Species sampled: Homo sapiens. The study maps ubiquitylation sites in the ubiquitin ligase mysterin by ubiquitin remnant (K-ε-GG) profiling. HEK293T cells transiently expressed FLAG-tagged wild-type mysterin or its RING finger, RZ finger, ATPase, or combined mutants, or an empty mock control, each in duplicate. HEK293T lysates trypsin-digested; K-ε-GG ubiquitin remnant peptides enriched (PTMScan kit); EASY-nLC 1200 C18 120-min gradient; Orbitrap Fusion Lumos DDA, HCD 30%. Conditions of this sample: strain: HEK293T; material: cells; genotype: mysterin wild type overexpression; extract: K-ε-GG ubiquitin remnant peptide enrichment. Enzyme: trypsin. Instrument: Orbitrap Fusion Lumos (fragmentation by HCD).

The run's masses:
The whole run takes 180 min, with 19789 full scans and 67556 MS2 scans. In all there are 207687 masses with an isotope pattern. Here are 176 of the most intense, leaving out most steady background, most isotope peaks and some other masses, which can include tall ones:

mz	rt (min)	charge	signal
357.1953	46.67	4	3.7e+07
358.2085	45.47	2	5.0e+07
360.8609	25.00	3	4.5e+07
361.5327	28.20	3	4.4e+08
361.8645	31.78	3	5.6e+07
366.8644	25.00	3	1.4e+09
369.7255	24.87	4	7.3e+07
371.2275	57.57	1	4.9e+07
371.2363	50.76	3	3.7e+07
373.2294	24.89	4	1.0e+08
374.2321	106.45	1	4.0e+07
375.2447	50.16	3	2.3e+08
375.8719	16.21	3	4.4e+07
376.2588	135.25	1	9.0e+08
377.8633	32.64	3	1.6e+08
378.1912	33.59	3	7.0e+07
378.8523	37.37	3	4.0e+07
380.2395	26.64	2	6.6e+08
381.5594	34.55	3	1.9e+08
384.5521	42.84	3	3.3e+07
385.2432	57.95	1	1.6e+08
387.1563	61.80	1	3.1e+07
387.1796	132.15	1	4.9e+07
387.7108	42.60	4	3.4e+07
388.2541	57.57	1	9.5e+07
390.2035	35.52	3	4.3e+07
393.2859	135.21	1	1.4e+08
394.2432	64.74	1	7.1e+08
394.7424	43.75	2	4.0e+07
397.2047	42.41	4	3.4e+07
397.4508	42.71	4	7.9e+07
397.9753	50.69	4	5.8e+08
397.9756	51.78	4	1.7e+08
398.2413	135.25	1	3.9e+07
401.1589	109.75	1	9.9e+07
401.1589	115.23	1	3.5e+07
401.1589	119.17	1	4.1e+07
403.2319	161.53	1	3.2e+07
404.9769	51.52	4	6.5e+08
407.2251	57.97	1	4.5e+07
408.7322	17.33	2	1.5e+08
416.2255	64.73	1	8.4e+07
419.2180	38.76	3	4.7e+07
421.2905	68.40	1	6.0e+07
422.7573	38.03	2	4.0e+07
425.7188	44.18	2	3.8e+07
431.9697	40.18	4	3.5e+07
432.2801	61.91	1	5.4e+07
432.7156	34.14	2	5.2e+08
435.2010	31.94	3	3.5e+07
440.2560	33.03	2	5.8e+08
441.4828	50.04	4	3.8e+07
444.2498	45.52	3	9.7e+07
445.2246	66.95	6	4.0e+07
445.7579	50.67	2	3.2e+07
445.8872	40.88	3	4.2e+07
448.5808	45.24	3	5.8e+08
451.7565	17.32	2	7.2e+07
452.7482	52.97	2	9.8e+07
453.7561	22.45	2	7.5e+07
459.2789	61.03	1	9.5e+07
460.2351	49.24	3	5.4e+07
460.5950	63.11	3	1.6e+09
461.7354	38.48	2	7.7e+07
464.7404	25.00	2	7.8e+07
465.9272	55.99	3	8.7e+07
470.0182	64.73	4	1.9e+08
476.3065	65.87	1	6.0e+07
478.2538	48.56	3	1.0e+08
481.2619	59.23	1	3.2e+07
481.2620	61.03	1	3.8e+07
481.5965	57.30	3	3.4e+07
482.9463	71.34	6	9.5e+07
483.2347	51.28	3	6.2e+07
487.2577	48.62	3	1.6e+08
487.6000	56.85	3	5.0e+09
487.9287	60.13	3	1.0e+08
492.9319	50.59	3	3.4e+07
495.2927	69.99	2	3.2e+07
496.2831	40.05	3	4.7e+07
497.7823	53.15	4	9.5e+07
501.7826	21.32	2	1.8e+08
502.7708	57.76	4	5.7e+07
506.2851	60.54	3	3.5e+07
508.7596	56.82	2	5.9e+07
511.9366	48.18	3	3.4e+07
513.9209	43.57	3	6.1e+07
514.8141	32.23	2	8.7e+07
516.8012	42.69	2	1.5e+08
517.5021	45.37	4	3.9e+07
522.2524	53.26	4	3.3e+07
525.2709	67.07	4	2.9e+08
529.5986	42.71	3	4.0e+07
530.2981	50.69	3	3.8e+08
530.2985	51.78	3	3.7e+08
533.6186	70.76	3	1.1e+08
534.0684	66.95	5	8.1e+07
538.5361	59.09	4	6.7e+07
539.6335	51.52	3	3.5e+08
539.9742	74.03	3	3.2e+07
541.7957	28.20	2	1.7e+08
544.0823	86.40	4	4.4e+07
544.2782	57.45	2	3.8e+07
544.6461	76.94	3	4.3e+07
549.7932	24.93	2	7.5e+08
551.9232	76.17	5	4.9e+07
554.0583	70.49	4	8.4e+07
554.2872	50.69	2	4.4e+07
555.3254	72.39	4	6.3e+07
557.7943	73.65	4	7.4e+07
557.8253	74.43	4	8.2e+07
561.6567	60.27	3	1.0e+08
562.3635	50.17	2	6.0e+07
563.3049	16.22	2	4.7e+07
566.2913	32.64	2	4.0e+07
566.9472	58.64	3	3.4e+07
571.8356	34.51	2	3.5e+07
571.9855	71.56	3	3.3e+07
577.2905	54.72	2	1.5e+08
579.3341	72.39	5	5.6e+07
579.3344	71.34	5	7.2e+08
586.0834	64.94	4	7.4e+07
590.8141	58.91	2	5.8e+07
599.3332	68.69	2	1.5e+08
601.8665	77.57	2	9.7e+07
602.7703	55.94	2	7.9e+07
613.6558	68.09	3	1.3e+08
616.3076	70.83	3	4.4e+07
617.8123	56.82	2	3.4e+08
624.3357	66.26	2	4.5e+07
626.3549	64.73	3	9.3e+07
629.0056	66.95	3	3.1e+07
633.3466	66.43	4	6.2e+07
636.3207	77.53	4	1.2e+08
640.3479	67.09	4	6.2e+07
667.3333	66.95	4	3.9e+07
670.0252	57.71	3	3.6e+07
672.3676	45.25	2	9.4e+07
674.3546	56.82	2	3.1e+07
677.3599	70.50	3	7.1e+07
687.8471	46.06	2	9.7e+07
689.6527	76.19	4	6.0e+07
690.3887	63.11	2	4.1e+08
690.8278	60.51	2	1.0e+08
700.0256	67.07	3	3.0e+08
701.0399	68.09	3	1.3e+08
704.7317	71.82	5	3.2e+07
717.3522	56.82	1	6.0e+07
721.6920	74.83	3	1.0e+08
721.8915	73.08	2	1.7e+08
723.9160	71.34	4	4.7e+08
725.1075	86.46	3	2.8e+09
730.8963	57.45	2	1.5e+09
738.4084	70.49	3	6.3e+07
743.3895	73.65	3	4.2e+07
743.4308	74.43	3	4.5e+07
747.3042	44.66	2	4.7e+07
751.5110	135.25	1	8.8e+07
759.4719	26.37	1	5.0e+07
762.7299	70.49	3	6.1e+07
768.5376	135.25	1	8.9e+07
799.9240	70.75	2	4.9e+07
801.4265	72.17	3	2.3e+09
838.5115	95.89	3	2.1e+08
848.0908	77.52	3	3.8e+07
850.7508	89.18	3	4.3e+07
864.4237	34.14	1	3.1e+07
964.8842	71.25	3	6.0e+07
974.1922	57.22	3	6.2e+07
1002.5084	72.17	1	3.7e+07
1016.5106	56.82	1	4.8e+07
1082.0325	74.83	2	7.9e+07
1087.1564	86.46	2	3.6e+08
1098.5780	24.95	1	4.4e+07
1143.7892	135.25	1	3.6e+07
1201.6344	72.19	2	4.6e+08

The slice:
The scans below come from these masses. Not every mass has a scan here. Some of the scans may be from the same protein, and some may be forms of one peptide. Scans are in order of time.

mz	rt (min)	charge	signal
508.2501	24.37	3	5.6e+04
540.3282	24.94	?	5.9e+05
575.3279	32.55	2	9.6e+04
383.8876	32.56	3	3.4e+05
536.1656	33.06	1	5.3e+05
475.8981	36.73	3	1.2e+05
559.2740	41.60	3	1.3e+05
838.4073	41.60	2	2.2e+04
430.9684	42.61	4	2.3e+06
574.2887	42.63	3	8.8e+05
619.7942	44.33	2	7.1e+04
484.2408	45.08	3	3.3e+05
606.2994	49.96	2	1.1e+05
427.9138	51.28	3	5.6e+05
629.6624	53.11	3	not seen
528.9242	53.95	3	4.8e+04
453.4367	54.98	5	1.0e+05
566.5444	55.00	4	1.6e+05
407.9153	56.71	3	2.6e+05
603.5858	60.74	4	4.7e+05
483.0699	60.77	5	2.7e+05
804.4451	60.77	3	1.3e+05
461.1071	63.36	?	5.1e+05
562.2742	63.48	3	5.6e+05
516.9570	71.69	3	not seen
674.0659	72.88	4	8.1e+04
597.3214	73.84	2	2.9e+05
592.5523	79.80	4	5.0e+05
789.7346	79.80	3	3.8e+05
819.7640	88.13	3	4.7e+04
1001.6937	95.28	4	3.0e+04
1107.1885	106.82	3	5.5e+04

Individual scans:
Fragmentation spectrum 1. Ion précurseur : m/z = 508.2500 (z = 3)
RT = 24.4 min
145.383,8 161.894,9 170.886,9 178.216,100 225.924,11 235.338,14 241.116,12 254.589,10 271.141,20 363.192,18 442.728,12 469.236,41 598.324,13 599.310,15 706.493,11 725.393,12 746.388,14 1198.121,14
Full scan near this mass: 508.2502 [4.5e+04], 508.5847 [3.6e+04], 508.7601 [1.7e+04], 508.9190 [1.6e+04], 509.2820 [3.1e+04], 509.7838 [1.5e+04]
Matches: {"VK(+114.04)EDPDGEHARR": 0.60}
Source protein: Heterogeneous nuclear ribonucleoprotein M (HNRNPM, P52272), if the peptide is right
Peaks accounted for: {"y8++": 469.236, "y6++": 363.192, "y6": 725.393}

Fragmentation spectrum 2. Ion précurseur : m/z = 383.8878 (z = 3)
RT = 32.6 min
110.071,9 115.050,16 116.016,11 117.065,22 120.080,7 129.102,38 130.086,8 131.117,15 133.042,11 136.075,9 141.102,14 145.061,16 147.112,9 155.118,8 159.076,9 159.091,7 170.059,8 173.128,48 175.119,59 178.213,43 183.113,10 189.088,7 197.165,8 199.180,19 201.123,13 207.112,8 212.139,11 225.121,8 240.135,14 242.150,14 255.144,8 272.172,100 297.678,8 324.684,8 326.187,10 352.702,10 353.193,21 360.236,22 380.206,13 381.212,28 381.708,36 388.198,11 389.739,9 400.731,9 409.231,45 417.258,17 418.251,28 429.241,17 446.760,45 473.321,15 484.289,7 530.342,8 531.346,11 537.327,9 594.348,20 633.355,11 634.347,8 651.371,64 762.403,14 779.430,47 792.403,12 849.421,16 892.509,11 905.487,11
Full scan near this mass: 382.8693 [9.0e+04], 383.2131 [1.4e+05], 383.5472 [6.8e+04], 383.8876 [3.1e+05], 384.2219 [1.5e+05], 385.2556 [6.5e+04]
Matches: {"GSILQK(+114.04)HPR": 0.99}
Source protein: Translation initiation factor eIF2B subunit gamma (EIF2B3, Q9NR50)
Peaks accounted for: {"y2": 272.172, "y4": 651.371, "y1": 175.119, "SI-CO internal": 173.128, "y5": 779.430, "y6++": 446.760, "y3": 409.231, "y5-NH3++": 381.708, "a2": 117.065, "b2": 145.061, "LQ internal": 242.150, "y5-NH3": 762.403, "b3-H2O": 240.135, "K(+114.04)H internal": 380.206, "SI internal": 201.123, "y4-H2O": 633.355, "y6": 892.509, "SI-H2O internal": 183.113, "y4++": 326.187, "imm. H": 110.071, "y2-NH3": 255.144, "y4-NH3": 634.347, "LQK(+114.04) internal": 484.289}

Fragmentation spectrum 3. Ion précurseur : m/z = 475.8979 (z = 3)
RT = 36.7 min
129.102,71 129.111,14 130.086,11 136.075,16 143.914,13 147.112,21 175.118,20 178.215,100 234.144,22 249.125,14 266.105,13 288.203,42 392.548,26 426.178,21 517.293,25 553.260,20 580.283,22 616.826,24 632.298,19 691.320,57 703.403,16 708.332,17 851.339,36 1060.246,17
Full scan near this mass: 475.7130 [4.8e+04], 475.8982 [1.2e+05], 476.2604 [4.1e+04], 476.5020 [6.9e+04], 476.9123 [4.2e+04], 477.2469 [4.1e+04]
Matches: no peptide assigned

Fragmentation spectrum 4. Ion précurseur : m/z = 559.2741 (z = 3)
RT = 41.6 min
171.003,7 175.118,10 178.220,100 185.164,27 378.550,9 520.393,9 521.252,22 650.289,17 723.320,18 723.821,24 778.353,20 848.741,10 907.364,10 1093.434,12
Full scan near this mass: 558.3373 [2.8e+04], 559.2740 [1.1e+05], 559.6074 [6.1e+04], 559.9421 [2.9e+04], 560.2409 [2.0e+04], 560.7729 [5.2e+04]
Matches: {"VLQK(+114.04)DAEQESQMR": 0.90}
Source protein: Guided entry of tail-anchored proteins factor 1 (GET1, O00258)
Peaks accounted for: {"a2": 185.164, "y11-NH3++": 723.821, "y4": 521.252, "y6": 778.353, "y11-H2O++": 723.320, "y5": 650.289, "y1": 175.118}

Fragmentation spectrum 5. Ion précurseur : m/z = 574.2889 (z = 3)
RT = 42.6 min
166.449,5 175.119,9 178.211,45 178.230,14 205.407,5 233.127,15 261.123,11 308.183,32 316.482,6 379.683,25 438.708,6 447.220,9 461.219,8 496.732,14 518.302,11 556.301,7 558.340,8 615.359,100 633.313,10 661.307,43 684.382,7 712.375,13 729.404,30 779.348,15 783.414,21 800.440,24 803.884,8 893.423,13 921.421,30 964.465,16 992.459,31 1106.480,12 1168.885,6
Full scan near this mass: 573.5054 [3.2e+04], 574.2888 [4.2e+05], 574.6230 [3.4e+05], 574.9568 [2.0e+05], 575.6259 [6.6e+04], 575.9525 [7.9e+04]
Matches: {"GGNRFEPYANPTK(+114.04)R": 0.99}
Source protein: Heterogeneous nuclear ribonucleoprotein M (HNRNPM, P52272)
Peaks accounted for: {"y4": 615.359, "b6": 661.307, "y4++": 308.183, "b9": 992.459, "b8": 921.421, "y5": 729.404, "b7++": 379.683, "y6": 800.440, "y6-NH3": 783.414, "a9": 964.465, "PY-CO internal": 233.127, "b9++": 496.732, "y5-NH3": 712.375, "a8": 893.423, "PY internal": 261.123, "y3": 518.302, "a6": 633.313, "y1": 175.119, "b8++": 461.219}

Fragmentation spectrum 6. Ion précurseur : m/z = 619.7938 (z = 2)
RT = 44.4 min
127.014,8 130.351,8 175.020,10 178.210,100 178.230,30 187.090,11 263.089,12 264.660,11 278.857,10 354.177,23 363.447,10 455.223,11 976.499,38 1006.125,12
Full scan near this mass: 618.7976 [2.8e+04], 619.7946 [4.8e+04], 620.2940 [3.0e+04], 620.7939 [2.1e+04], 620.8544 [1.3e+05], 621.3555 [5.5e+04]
Matches: {"MMNGMK(+114.04)LSGR": 0.60}
Source protein: Heterogeneous nuclear ribonucleoprotein M (HNRNPM, P52272), if the peptide is right
Peaks accounted for: {"y8": 976.499, "b2": 263.089}

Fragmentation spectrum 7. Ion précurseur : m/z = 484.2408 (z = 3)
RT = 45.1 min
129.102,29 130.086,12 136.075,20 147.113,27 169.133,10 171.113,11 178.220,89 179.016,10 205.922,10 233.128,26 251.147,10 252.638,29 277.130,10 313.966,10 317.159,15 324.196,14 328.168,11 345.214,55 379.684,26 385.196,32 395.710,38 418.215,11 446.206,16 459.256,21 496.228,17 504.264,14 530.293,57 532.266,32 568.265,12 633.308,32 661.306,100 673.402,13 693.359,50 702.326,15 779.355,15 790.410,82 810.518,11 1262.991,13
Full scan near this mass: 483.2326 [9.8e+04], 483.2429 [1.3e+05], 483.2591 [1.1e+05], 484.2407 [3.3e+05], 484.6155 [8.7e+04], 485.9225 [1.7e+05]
Against scan 5, the neutral mass is about 270.14 Da lighter. Shared peaks include that scan's b6 and b7++. Moved by the same mass: scan 5's y4 to 345.214 (y3 here), y5 to 459.256 (y4 here), y6 to 530.293 (y5 here).
Matches: {"GGNRFEPYANPTK": 0.99}
Source protein: Heterogeneous nuclear ribonucleoprotein M (HNRNPM, P52272)
Peaks accounted for: {"b6": 661.306, "y7": 790.410, "y5": 530.293, "y3": 345.214, "y6": 693.359, "y7++": 395.710, "b4": 385.196, "b5": 532.266, "a6": 633.308, "y1-H2O": 129.102, "y1": 147.113, "b7++": 379.684, "y4": 459.256, "imm. Y": 136.075, "PYAN internal": 446.206, "y1-NH3": 130.086}

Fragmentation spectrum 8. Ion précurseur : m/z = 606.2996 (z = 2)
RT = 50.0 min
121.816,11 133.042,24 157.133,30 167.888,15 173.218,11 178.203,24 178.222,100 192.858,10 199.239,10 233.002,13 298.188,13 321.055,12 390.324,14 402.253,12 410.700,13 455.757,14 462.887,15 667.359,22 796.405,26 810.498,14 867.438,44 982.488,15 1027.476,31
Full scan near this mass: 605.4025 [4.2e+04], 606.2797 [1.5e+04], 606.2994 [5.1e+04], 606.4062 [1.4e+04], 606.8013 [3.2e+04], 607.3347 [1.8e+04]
Matches: {"ALC(+57.02)AEFK(+114.04)MK": 0.70, "ALC(+57.02)AEFKMK(+114.04)": 0.30}
Localization is not certain.
Source protein: Translation initiation factor eIF2B subunit gamma (EIF2B3, Q9NR50)
Peaks accounted for, taking the likeliest candidate: {"y6": 867.438, "y7": 1027.476, "a2": 157.133, "y5": 796.405, "imm. C(cam)": 133.042, "y4": 667.359}

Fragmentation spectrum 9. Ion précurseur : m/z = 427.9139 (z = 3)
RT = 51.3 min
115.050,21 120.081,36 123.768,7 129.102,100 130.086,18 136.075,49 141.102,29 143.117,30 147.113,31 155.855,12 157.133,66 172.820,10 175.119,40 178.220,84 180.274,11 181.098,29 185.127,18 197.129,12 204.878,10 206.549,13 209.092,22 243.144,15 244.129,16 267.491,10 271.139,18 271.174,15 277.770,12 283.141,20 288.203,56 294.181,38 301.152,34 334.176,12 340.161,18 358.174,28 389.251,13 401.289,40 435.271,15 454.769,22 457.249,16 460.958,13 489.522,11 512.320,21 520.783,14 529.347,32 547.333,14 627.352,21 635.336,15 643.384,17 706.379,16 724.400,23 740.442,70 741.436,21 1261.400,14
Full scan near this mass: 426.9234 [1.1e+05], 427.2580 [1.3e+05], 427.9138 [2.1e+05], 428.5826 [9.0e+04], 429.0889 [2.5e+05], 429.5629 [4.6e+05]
Matches: {"ALK(+114.04)DPNQLIR": 0.99}
Source protein: AP-3 complex subunit beta-1 (AP3B1, O00203)
Peaks accounted for: {"y6": 740.442, "a2": 157.133, "y2": 288.203, "y1": 175.119, "y3": 401.289, "y4": 529.347, "y4-NH3": 512.320, "PNQ internal": 340.161, "b2": 185.127, "y5": 643.384, "y2-NH3": 271.174}

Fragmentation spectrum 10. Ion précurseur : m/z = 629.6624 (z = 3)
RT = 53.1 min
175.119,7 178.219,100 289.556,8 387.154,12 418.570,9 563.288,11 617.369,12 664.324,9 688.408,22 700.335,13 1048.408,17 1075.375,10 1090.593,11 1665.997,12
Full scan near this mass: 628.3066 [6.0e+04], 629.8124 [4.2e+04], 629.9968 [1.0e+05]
Matches: {"HPPAPAEPSSDLASK(+114.04)LR": 0.90}
Source protein: Ribosome-binding protein 1 (RRBP1, Q9P2E9)
Peaks accounted for: {"y5": 688.408, "b7": 700.335, "y4": 617.369, "y9": 1090.593, "y1": 175.119}

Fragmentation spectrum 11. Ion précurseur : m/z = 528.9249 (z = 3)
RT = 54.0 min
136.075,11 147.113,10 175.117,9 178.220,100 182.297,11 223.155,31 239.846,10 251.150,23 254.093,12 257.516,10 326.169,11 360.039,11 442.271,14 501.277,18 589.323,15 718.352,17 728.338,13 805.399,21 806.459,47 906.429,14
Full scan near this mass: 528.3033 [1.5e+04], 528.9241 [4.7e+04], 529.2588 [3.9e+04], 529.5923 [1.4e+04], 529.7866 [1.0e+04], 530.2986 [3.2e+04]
Matches: {"MAK(+114.04)SFTSEDDLVK": 0.90}
Source protein: AP-3 complex subunit beta-1 (AP3B1, O00203)
Peaks accounted for: {"y7": 805.399, "y6": 718.352, "y5": 589.323, "y8": 906.429, "y1": 147.113}

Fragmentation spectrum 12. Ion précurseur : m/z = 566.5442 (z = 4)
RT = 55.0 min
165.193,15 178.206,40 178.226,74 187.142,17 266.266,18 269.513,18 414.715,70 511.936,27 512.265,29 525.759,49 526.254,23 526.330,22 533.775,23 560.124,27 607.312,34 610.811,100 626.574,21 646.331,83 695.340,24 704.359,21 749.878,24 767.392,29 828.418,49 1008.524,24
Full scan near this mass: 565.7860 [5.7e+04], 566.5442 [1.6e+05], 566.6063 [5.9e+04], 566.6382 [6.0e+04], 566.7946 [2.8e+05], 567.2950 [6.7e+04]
Matches: {"QSVTNSIK(+114.04)AGLTDQVSHHAR": 0.90}
Source protein: Atlastin-2 (ATL2, Q8NHH9)
Peaks accounted for: {"y11++": 610.811, "y12++": 646.331, "y9++": 525.759, "y5": 607.312, "y13+++ isotope": 512.265, "y13+++": 511.936}

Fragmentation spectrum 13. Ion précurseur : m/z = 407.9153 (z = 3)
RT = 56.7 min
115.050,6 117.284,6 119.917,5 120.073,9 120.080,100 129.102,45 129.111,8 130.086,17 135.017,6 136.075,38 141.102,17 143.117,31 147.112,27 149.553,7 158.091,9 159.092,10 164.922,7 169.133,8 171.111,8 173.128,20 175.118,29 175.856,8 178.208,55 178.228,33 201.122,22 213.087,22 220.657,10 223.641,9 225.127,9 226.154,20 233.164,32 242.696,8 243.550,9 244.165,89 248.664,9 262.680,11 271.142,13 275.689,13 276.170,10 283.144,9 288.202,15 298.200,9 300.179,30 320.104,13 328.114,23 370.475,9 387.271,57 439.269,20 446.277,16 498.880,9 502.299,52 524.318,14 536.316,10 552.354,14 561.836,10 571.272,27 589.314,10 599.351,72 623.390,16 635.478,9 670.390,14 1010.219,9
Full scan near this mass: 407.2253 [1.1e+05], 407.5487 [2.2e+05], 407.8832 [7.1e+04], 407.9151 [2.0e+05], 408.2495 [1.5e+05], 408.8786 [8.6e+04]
Matches: {"VPK(+114.04)IAPDVLR": 0.99}
Source protein: AP-3 complex subunit beta-1 (AP3B1, O00203)
Peaks accounted for: {"y5": 599.351, "y3": 387.271, "y4": 502.299, "y5++": 300.179, "y1": 175.118, "b3": 439.269, "b5": 623.390, "y2": 288.202, "b9++": 524.318, "y6": 670.390, "b4": 552.354, "y9++": 561.836, "y1-NH3": 158.091, "a2": 169.133}

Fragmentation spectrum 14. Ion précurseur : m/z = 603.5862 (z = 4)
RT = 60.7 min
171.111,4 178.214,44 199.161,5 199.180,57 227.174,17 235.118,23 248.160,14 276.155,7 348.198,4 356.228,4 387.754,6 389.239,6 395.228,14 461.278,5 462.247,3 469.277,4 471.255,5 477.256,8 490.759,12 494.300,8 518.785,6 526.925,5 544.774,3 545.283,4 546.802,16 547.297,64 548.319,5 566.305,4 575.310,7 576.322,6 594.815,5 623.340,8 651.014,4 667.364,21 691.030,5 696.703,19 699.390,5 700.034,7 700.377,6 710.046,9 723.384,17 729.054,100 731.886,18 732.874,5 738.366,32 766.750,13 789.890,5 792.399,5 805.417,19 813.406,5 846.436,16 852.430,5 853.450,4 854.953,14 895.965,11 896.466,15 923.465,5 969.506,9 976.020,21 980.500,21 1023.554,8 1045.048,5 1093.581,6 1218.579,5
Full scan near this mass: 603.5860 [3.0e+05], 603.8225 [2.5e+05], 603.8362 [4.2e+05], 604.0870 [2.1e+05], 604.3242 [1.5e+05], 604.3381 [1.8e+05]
Matches: {"LLPHK(+114.04)VFEGNRPTNSIVFTK": 0.99}
Source protein: Glucose-6-phosphate isomerase (GPI, P06744)
Peaks accounted for: {"y18+++": 729.054, "a2": 199.180, "PH internal": 235.118, "y16++": 976.020, "y12++": 667.364, "y14++": 805.417, "y17+++": 696.703, "y13++": 731.886, "b2": 227.174, "y15-NH3++": 846.436, "y2": 248.160, "y15++": 854.953, "y3": 395.228, "y19+++": 766.750, "y4": 494.300, "PHK(+114.04) internal": 477.256, "y19++++": 575.310, "PHK(+114.04)V internal": 576.322, "PHK(+114.04)VFE internal": 852.430, "IVFT internal": 461.278, "y16+++": 651.014}

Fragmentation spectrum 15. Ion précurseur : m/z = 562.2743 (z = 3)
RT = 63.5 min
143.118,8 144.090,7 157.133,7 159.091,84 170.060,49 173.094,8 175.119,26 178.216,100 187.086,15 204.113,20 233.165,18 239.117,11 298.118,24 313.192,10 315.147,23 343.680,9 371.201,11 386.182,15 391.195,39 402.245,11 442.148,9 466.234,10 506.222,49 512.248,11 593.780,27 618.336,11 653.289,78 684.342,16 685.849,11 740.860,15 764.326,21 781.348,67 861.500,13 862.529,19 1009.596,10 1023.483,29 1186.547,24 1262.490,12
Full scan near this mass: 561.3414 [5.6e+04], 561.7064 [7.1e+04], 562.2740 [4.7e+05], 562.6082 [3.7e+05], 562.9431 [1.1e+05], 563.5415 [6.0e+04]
Matches: {"WQAIYK(+114.04)QFDTDR": 0.99}
Source protein: Calpain small subunit 1 (CAPNS1, P04632)
Peaks accounted for: {"imm. W": 159.091, "y5": 653.289, "y6": 781.348, "y4": 506.222, "y3": 391.195, "y7": 1023.483, "y8++": 593.780, "y1": 175.119, "b2-NH3": 298.118, "y8": 1186.547, "b2": 315.147, "y6-NH3": 764.326, "b3": 386.182, "y11-H2O++": 740.860, "y7++": 512.248}

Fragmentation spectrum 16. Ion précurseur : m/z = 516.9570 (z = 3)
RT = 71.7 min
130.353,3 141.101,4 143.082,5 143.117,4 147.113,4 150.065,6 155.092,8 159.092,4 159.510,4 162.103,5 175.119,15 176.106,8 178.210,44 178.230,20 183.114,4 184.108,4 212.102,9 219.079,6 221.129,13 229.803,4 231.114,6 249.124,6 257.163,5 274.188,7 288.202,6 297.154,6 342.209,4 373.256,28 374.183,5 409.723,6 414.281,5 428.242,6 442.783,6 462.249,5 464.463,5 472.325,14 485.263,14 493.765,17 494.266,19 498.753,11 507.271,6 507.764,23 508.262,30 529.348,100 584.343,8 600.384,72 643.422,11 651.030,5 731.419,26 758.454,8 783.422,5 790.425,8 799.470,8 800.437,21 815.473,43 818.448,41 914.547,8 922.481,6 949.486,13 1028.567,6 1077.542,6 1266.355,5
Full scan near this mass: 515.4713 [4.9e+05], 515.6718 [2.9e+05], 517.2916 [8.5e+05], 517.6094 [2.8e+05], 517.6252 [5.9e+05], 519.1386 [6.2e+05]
Matches: {"LK(+114.04)EVFSMAGVVVR": 0.99}
Source protein: Heterogeneous nuclear ribonucleoprotein M (HNRNPM, P52272)
Peaks accounted for: {"y5": 529.348, "y6": 600.384, "b6": 818.448, "y3": 373.256, "b5": 731.419, "b6-H2O": 800.437, "y1": 175.119, "y4": 472.325, "b7": 949.486, "b4": 584.343, "y2": 274.188, "b9": 1077.542, "b6++": 409.723, "SM internal": 219.079, "y2-NH3": 257.163}

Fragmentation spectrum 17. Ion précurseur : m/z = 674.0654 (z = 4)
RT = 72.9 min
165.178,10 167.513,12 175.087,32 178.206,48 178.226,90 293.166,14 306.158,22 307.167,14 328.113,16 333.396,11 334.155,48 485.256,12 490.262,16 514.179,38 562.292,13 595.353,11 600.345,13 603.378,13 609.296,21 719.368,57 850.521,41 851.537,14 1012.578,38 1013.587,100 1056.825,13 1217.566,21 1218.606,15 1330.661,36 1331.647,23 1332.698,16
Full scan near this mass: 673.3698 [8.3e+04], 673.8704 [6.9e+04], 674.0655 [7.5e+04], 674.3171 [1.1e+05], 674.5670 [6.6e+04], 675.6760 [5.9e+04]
Matches: {"MK(+114.04)MKPDIVC(+57.02)IPDDADMGTADSLR": 0.30, "MKMK(+114.04)PDIVC(+57.02)IPDDADMGTADSLR": 0.30}
Localization is not certain.
Source protein: Translation initiation factor eIF2B subunit gamma (EIF2B3, Q9NR50), if the peptide is right
Peaks accounted for, taking the likeliest candidate: {"y7": 719.368, "b10": 1330.661, "b9++": 609.296, "y4": 490.262}

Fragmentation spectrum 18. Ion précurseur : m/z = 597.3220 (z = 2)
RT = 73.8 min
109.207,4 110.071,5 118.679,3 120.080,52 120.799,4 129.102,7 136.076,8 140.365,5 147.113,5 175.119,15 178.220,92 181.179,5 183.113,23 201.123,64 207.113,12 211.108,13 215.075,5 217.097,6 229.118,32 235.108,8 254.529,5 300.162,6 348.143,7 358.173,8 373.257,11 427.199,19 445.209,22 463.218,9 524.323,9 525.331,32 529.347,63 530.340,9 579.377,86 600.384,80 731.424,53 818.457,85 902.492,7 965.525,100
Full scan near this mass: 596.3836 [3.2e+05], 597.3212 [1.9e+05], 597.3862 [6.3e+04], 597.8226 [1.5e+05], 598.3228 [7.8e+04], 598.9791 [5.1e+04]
Against scan 16, this peptide measures about 355.22 Da lighter. The peaks in common include that scan's y1, y3, y5 and y6. Moved by the same mass: that scan's b4 to 229.118 (b2 here), b6 to 463.218 (b4 here).
Matches: {"EVFSMAGVVVR": 0.99}
Source protein: Heterogeneous nuclear ribonucleoprotein M (HNRNPM, P52272)
Peaks accounted for: {"y9": 965.525, "y8": 818.457, "y6": 600.384, "a2": 201.123, "y5": 529.347, "y7": 731.424, "imm. F": 120.080, "b2": 229.118, "b4-H2O": 445.209, "y1": 175.119, "b2-H2O": 211.108, "FS-CO internal": 207.113, "y3": 373.257, "b4": 463.218, "FS internal": 235.108, "b3-H2O": 358.173, "FS-H2O internal": 217.097}

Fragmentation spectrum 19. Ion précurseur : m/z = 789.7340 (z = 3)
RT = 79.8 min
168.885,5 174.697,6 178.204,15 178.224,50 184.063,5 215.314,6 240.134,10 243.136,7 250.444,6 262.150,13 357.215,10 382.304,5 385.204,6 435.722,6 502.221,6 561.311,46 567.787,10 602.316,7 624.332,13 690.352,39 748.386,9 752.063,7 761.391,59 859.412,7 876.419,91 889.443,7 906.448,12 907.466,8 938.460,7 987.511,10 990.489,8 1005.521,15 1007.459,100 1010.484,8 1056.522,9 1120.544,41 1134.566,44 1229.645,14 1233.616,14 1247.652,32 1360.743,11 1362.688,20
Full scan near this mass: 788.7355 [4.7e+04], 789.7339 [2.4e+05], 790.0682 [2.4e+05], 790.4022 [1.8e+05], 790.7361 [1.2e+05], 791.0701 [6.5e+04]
Matches: {"EKVGEVTYVELLMDAEGK(+114.04)SR": 0.99}
Source protein: Heterogeneous nuclear ribonucleoprotein M (HNRNPM, P52272)
Peaks accounted for: {"y8": 1007.459, "y7": 876.419, "y6": 761.391, "y4": 561.311, "b10": 1134.566, "y9": 1120.544, "y5": 690.352, "b11": 1247.652, "y11": 1362.688, "b9": 1005.521, "y10": 1233.616, "b11-H2O": 1229.645, "y2": 262.150, "b11++": 624.332, "b8": 906.448, "b12": 1360.743, "b2-H2O": 240.134, "b9-H2O": 987.511, "b3": 357.215, "b10++": 567.787, "EL internal": 243.136, "b8-NH3": 889.443}

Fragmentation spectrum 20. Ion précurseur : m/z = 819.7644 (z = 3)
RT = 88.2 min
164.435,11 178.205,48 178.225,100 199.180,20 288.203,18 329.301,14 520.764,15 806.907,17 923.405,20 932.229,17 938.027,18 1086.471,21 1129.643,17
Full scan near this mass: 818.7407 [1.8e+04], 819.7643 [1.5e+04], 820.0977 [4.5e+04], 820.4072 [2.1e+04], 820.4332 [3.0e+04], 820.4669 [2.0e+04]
Matches: {"LLTQYILNLGK(+114.04)YDQNYDIR": 0.60}
Source protein: AP-3 complex subunit beta-1 (AP3B1, O00203), if the peptide is right
Peaks accounted for: {"y8": 1086.471, "a2": 199.180, "y7": 923.405, "y2": 288.203, "b10": 1129.643}

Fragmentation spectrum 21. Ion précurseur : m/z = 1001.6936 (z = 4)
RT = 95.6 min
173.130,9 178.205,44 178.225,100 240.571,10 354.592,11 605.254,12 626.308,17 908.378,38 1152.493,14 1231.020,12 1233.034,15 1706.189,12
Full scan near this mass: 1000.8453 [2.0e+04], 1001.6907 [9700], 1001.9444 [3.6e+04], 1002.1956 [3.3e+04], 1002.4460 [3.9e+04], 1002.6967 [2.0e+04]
Matches: {"GIGMGNIGPAGMGMEGIGFGINK(+114.04)M(+15.99)GGMEGPFGGGMENMGR": 0.20, "GIGMGNIGPAGMGMEGIGFGINK(+114.04)MGGM(+15.99)EGPFGGGMENMGR": 0.15, "GIGMGNIGPAGM(+15.99)GMEGIGFGINK(+114.04)MGGMEGPFGGGMENMGR": 0.10, "GIGMGNIGPAGMGM(+15.99)EGIGFGINK(+114.04)MGGMEGPFGGGMENMGR": 0.10}
Localization is not certain.
Source protein: Heterogeneous nuclear ribonucleoprotein M (HNRNPM, P52272), if the peptide is right
Peaks accounted for, taking the likeliest candidate: {"y9": 908.378, "b7-NH3": 626.308, "y11": 1152.493, "y23++": 1231.020, "y12++": 605.254}

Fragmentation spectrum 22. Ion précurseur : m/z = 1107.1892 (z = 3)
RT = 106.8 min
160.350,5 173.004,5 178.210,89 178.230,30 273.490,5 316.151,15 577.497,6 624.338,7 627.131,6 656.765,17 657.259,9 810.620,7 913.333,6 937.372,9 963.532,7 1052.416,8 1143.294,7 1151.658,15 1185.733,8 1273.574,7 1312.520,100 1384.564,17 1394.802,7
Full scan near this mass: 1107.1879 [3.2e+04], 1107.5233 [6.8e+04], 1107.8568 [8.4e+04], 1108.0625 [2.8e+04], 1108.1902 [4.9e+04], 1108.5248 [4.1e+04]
Matches: {"SLDIYSFIK(+114.04)EANTLNLAPYDAC(+57.02)WNAC(+57.02)R": 0.60}
Source protein: Translation initiation factor eIF2B subunit gamma (EIF2B3, Q9NR50), if the peptide is right
Peaks accounted for: {"y10": 1312.520, "y10++": 656.765, "b3": 316.151, "y7": 937.372, "y8": 1052.416}

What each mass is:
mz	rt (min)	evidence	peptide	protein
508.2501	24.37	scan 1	VK(+114.04)EDPDGEHARR (uncertain)	HNRNPM, if the peptide is right
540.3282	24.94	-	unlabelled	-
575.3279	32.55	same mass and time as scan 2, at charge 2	GSILQK(+114.04)HPR	EIF2B3
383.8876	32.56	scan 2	GSILQK(+114.04)HPR	EIF2B3
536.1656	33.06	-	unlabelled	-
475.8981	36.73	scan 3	unlabelled	-
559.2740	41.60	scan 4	VLQK(+114.04)DAEQESQMR	GET1
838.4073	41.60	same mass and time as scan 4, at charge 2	VLQK(+114.04)DAEQESQMR	GET1
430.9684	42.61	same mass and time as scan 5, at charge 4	GGNRFEPYANPTK(+114.04)R	HNRNPM
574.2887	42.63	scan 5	GGNRFEPYANPTK(+114.04)R	HNRNPM
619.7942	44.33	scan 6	MMNGMK(+114.04)LSGR (uncertain)	HNRNPM, if the peptide is right
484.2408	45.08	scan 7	GGNRFEPYANPTK	HNRNPM
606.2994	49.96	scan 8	ALC(+57.02)AEFK(+114.04)MK (site uncertain)	EIF2B3
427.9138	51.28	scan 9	ALK(+114.04)DPNQLIR	AP3B1
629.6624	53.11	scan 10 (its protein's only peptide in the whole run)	HPPAPAEPSSDLASK(+114.04)LR	RRBP1 (rests on one peptide)
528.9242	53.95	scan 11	MAK(+114.04)SFTSEDDLVK	AP3B1
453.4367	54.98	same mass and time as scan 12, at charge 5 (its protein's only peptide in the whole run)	QSVTNSIK(+114.04)AGLTDQVSHHAR	ATL2 (rests on one peptide)
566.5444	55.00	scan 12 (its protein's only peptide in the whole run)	QSVTNSIK(+114.04)AGLTDQVSHHAR	ATL2 (rests on one peptide)
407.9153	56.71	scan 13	VPK(+114.04)IAPDVLR	AP3B1
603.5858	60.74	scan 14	LLPHK(+114.04)VFEGNRPTNSIVFTK	GPI
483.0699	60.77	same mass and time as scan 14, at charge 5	LLPHK(+114.04)VFEGNRPTNSIVFTK	GPI
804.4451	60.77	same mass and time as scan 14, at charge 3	LLPHK(+114.04)VFEGNRPTNSIVFTK	GPI
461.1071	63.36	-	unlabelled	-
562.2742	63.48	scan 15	WQAIYK(+114.04)QFDTDR	CAPNS1
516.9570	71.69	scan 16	LK(+114.04)EVFSMAGVVVR	HNRNPM
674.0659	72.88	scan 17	MK(+114.04)MKPDIVC(+57.02)IPDDADMGTADSLR (only a guess)	EIF2B3, if the peptide is right
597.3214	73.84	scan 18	EVFSMAGVVVR	HNRNPM
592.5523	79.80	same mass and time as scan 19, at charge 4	EKVGEVTYVELLMDAEGK(+114.04)SR	HNRNPM
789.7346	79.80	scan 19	EKVGEVTYVELLMDAEGK(+114.04)SR	HNRNPM
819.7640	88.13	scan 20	LLTQYILNLGK(+114.04)YDQNYDIR (uncertain)	AP3B1, if the peptide is right
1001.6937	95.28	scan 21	GIGMGNIGPAGMGMEGIGFGINK(+114.04)M(+15.99)GGMEGPFGGGMENMGR (only a guess)	HNRNPM, if the peptide is right
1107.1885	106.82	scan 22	SLDIYSFIK(+114.04)EANTLNLAPYDAC(+57.02)WNAC(+57.02)R (uncertain)	EIF2B3, if the peptide is right

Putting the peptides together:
- Scans 2 and 8: 2 peptides of Translation initiation factor eIF2B subunit gamma (EIF2B3, Q9NR50). These scans cover residues 62-70 and 184-192 of its 452 residues. Scans 17 and 22 may belong here too.
- Scans 5, 7, 16, 18 and 19: 5 peptides of Heterogeneous nuclear ribonucleoprotein M (HNRNPM, P52272). These scans cover residues 57-70, 93-112 and 220-232 of its 730 residues. Scans 1, 6 and 21 may belong here too.
- Scans 9, 11 and 13: 3 peptides of AP-3 complex subunit beta-1 (AP3B1, O00203). These scans cover residues 123-132, 510-519 and 521-533 of its 1094 residues. Scan 20 may belong here too.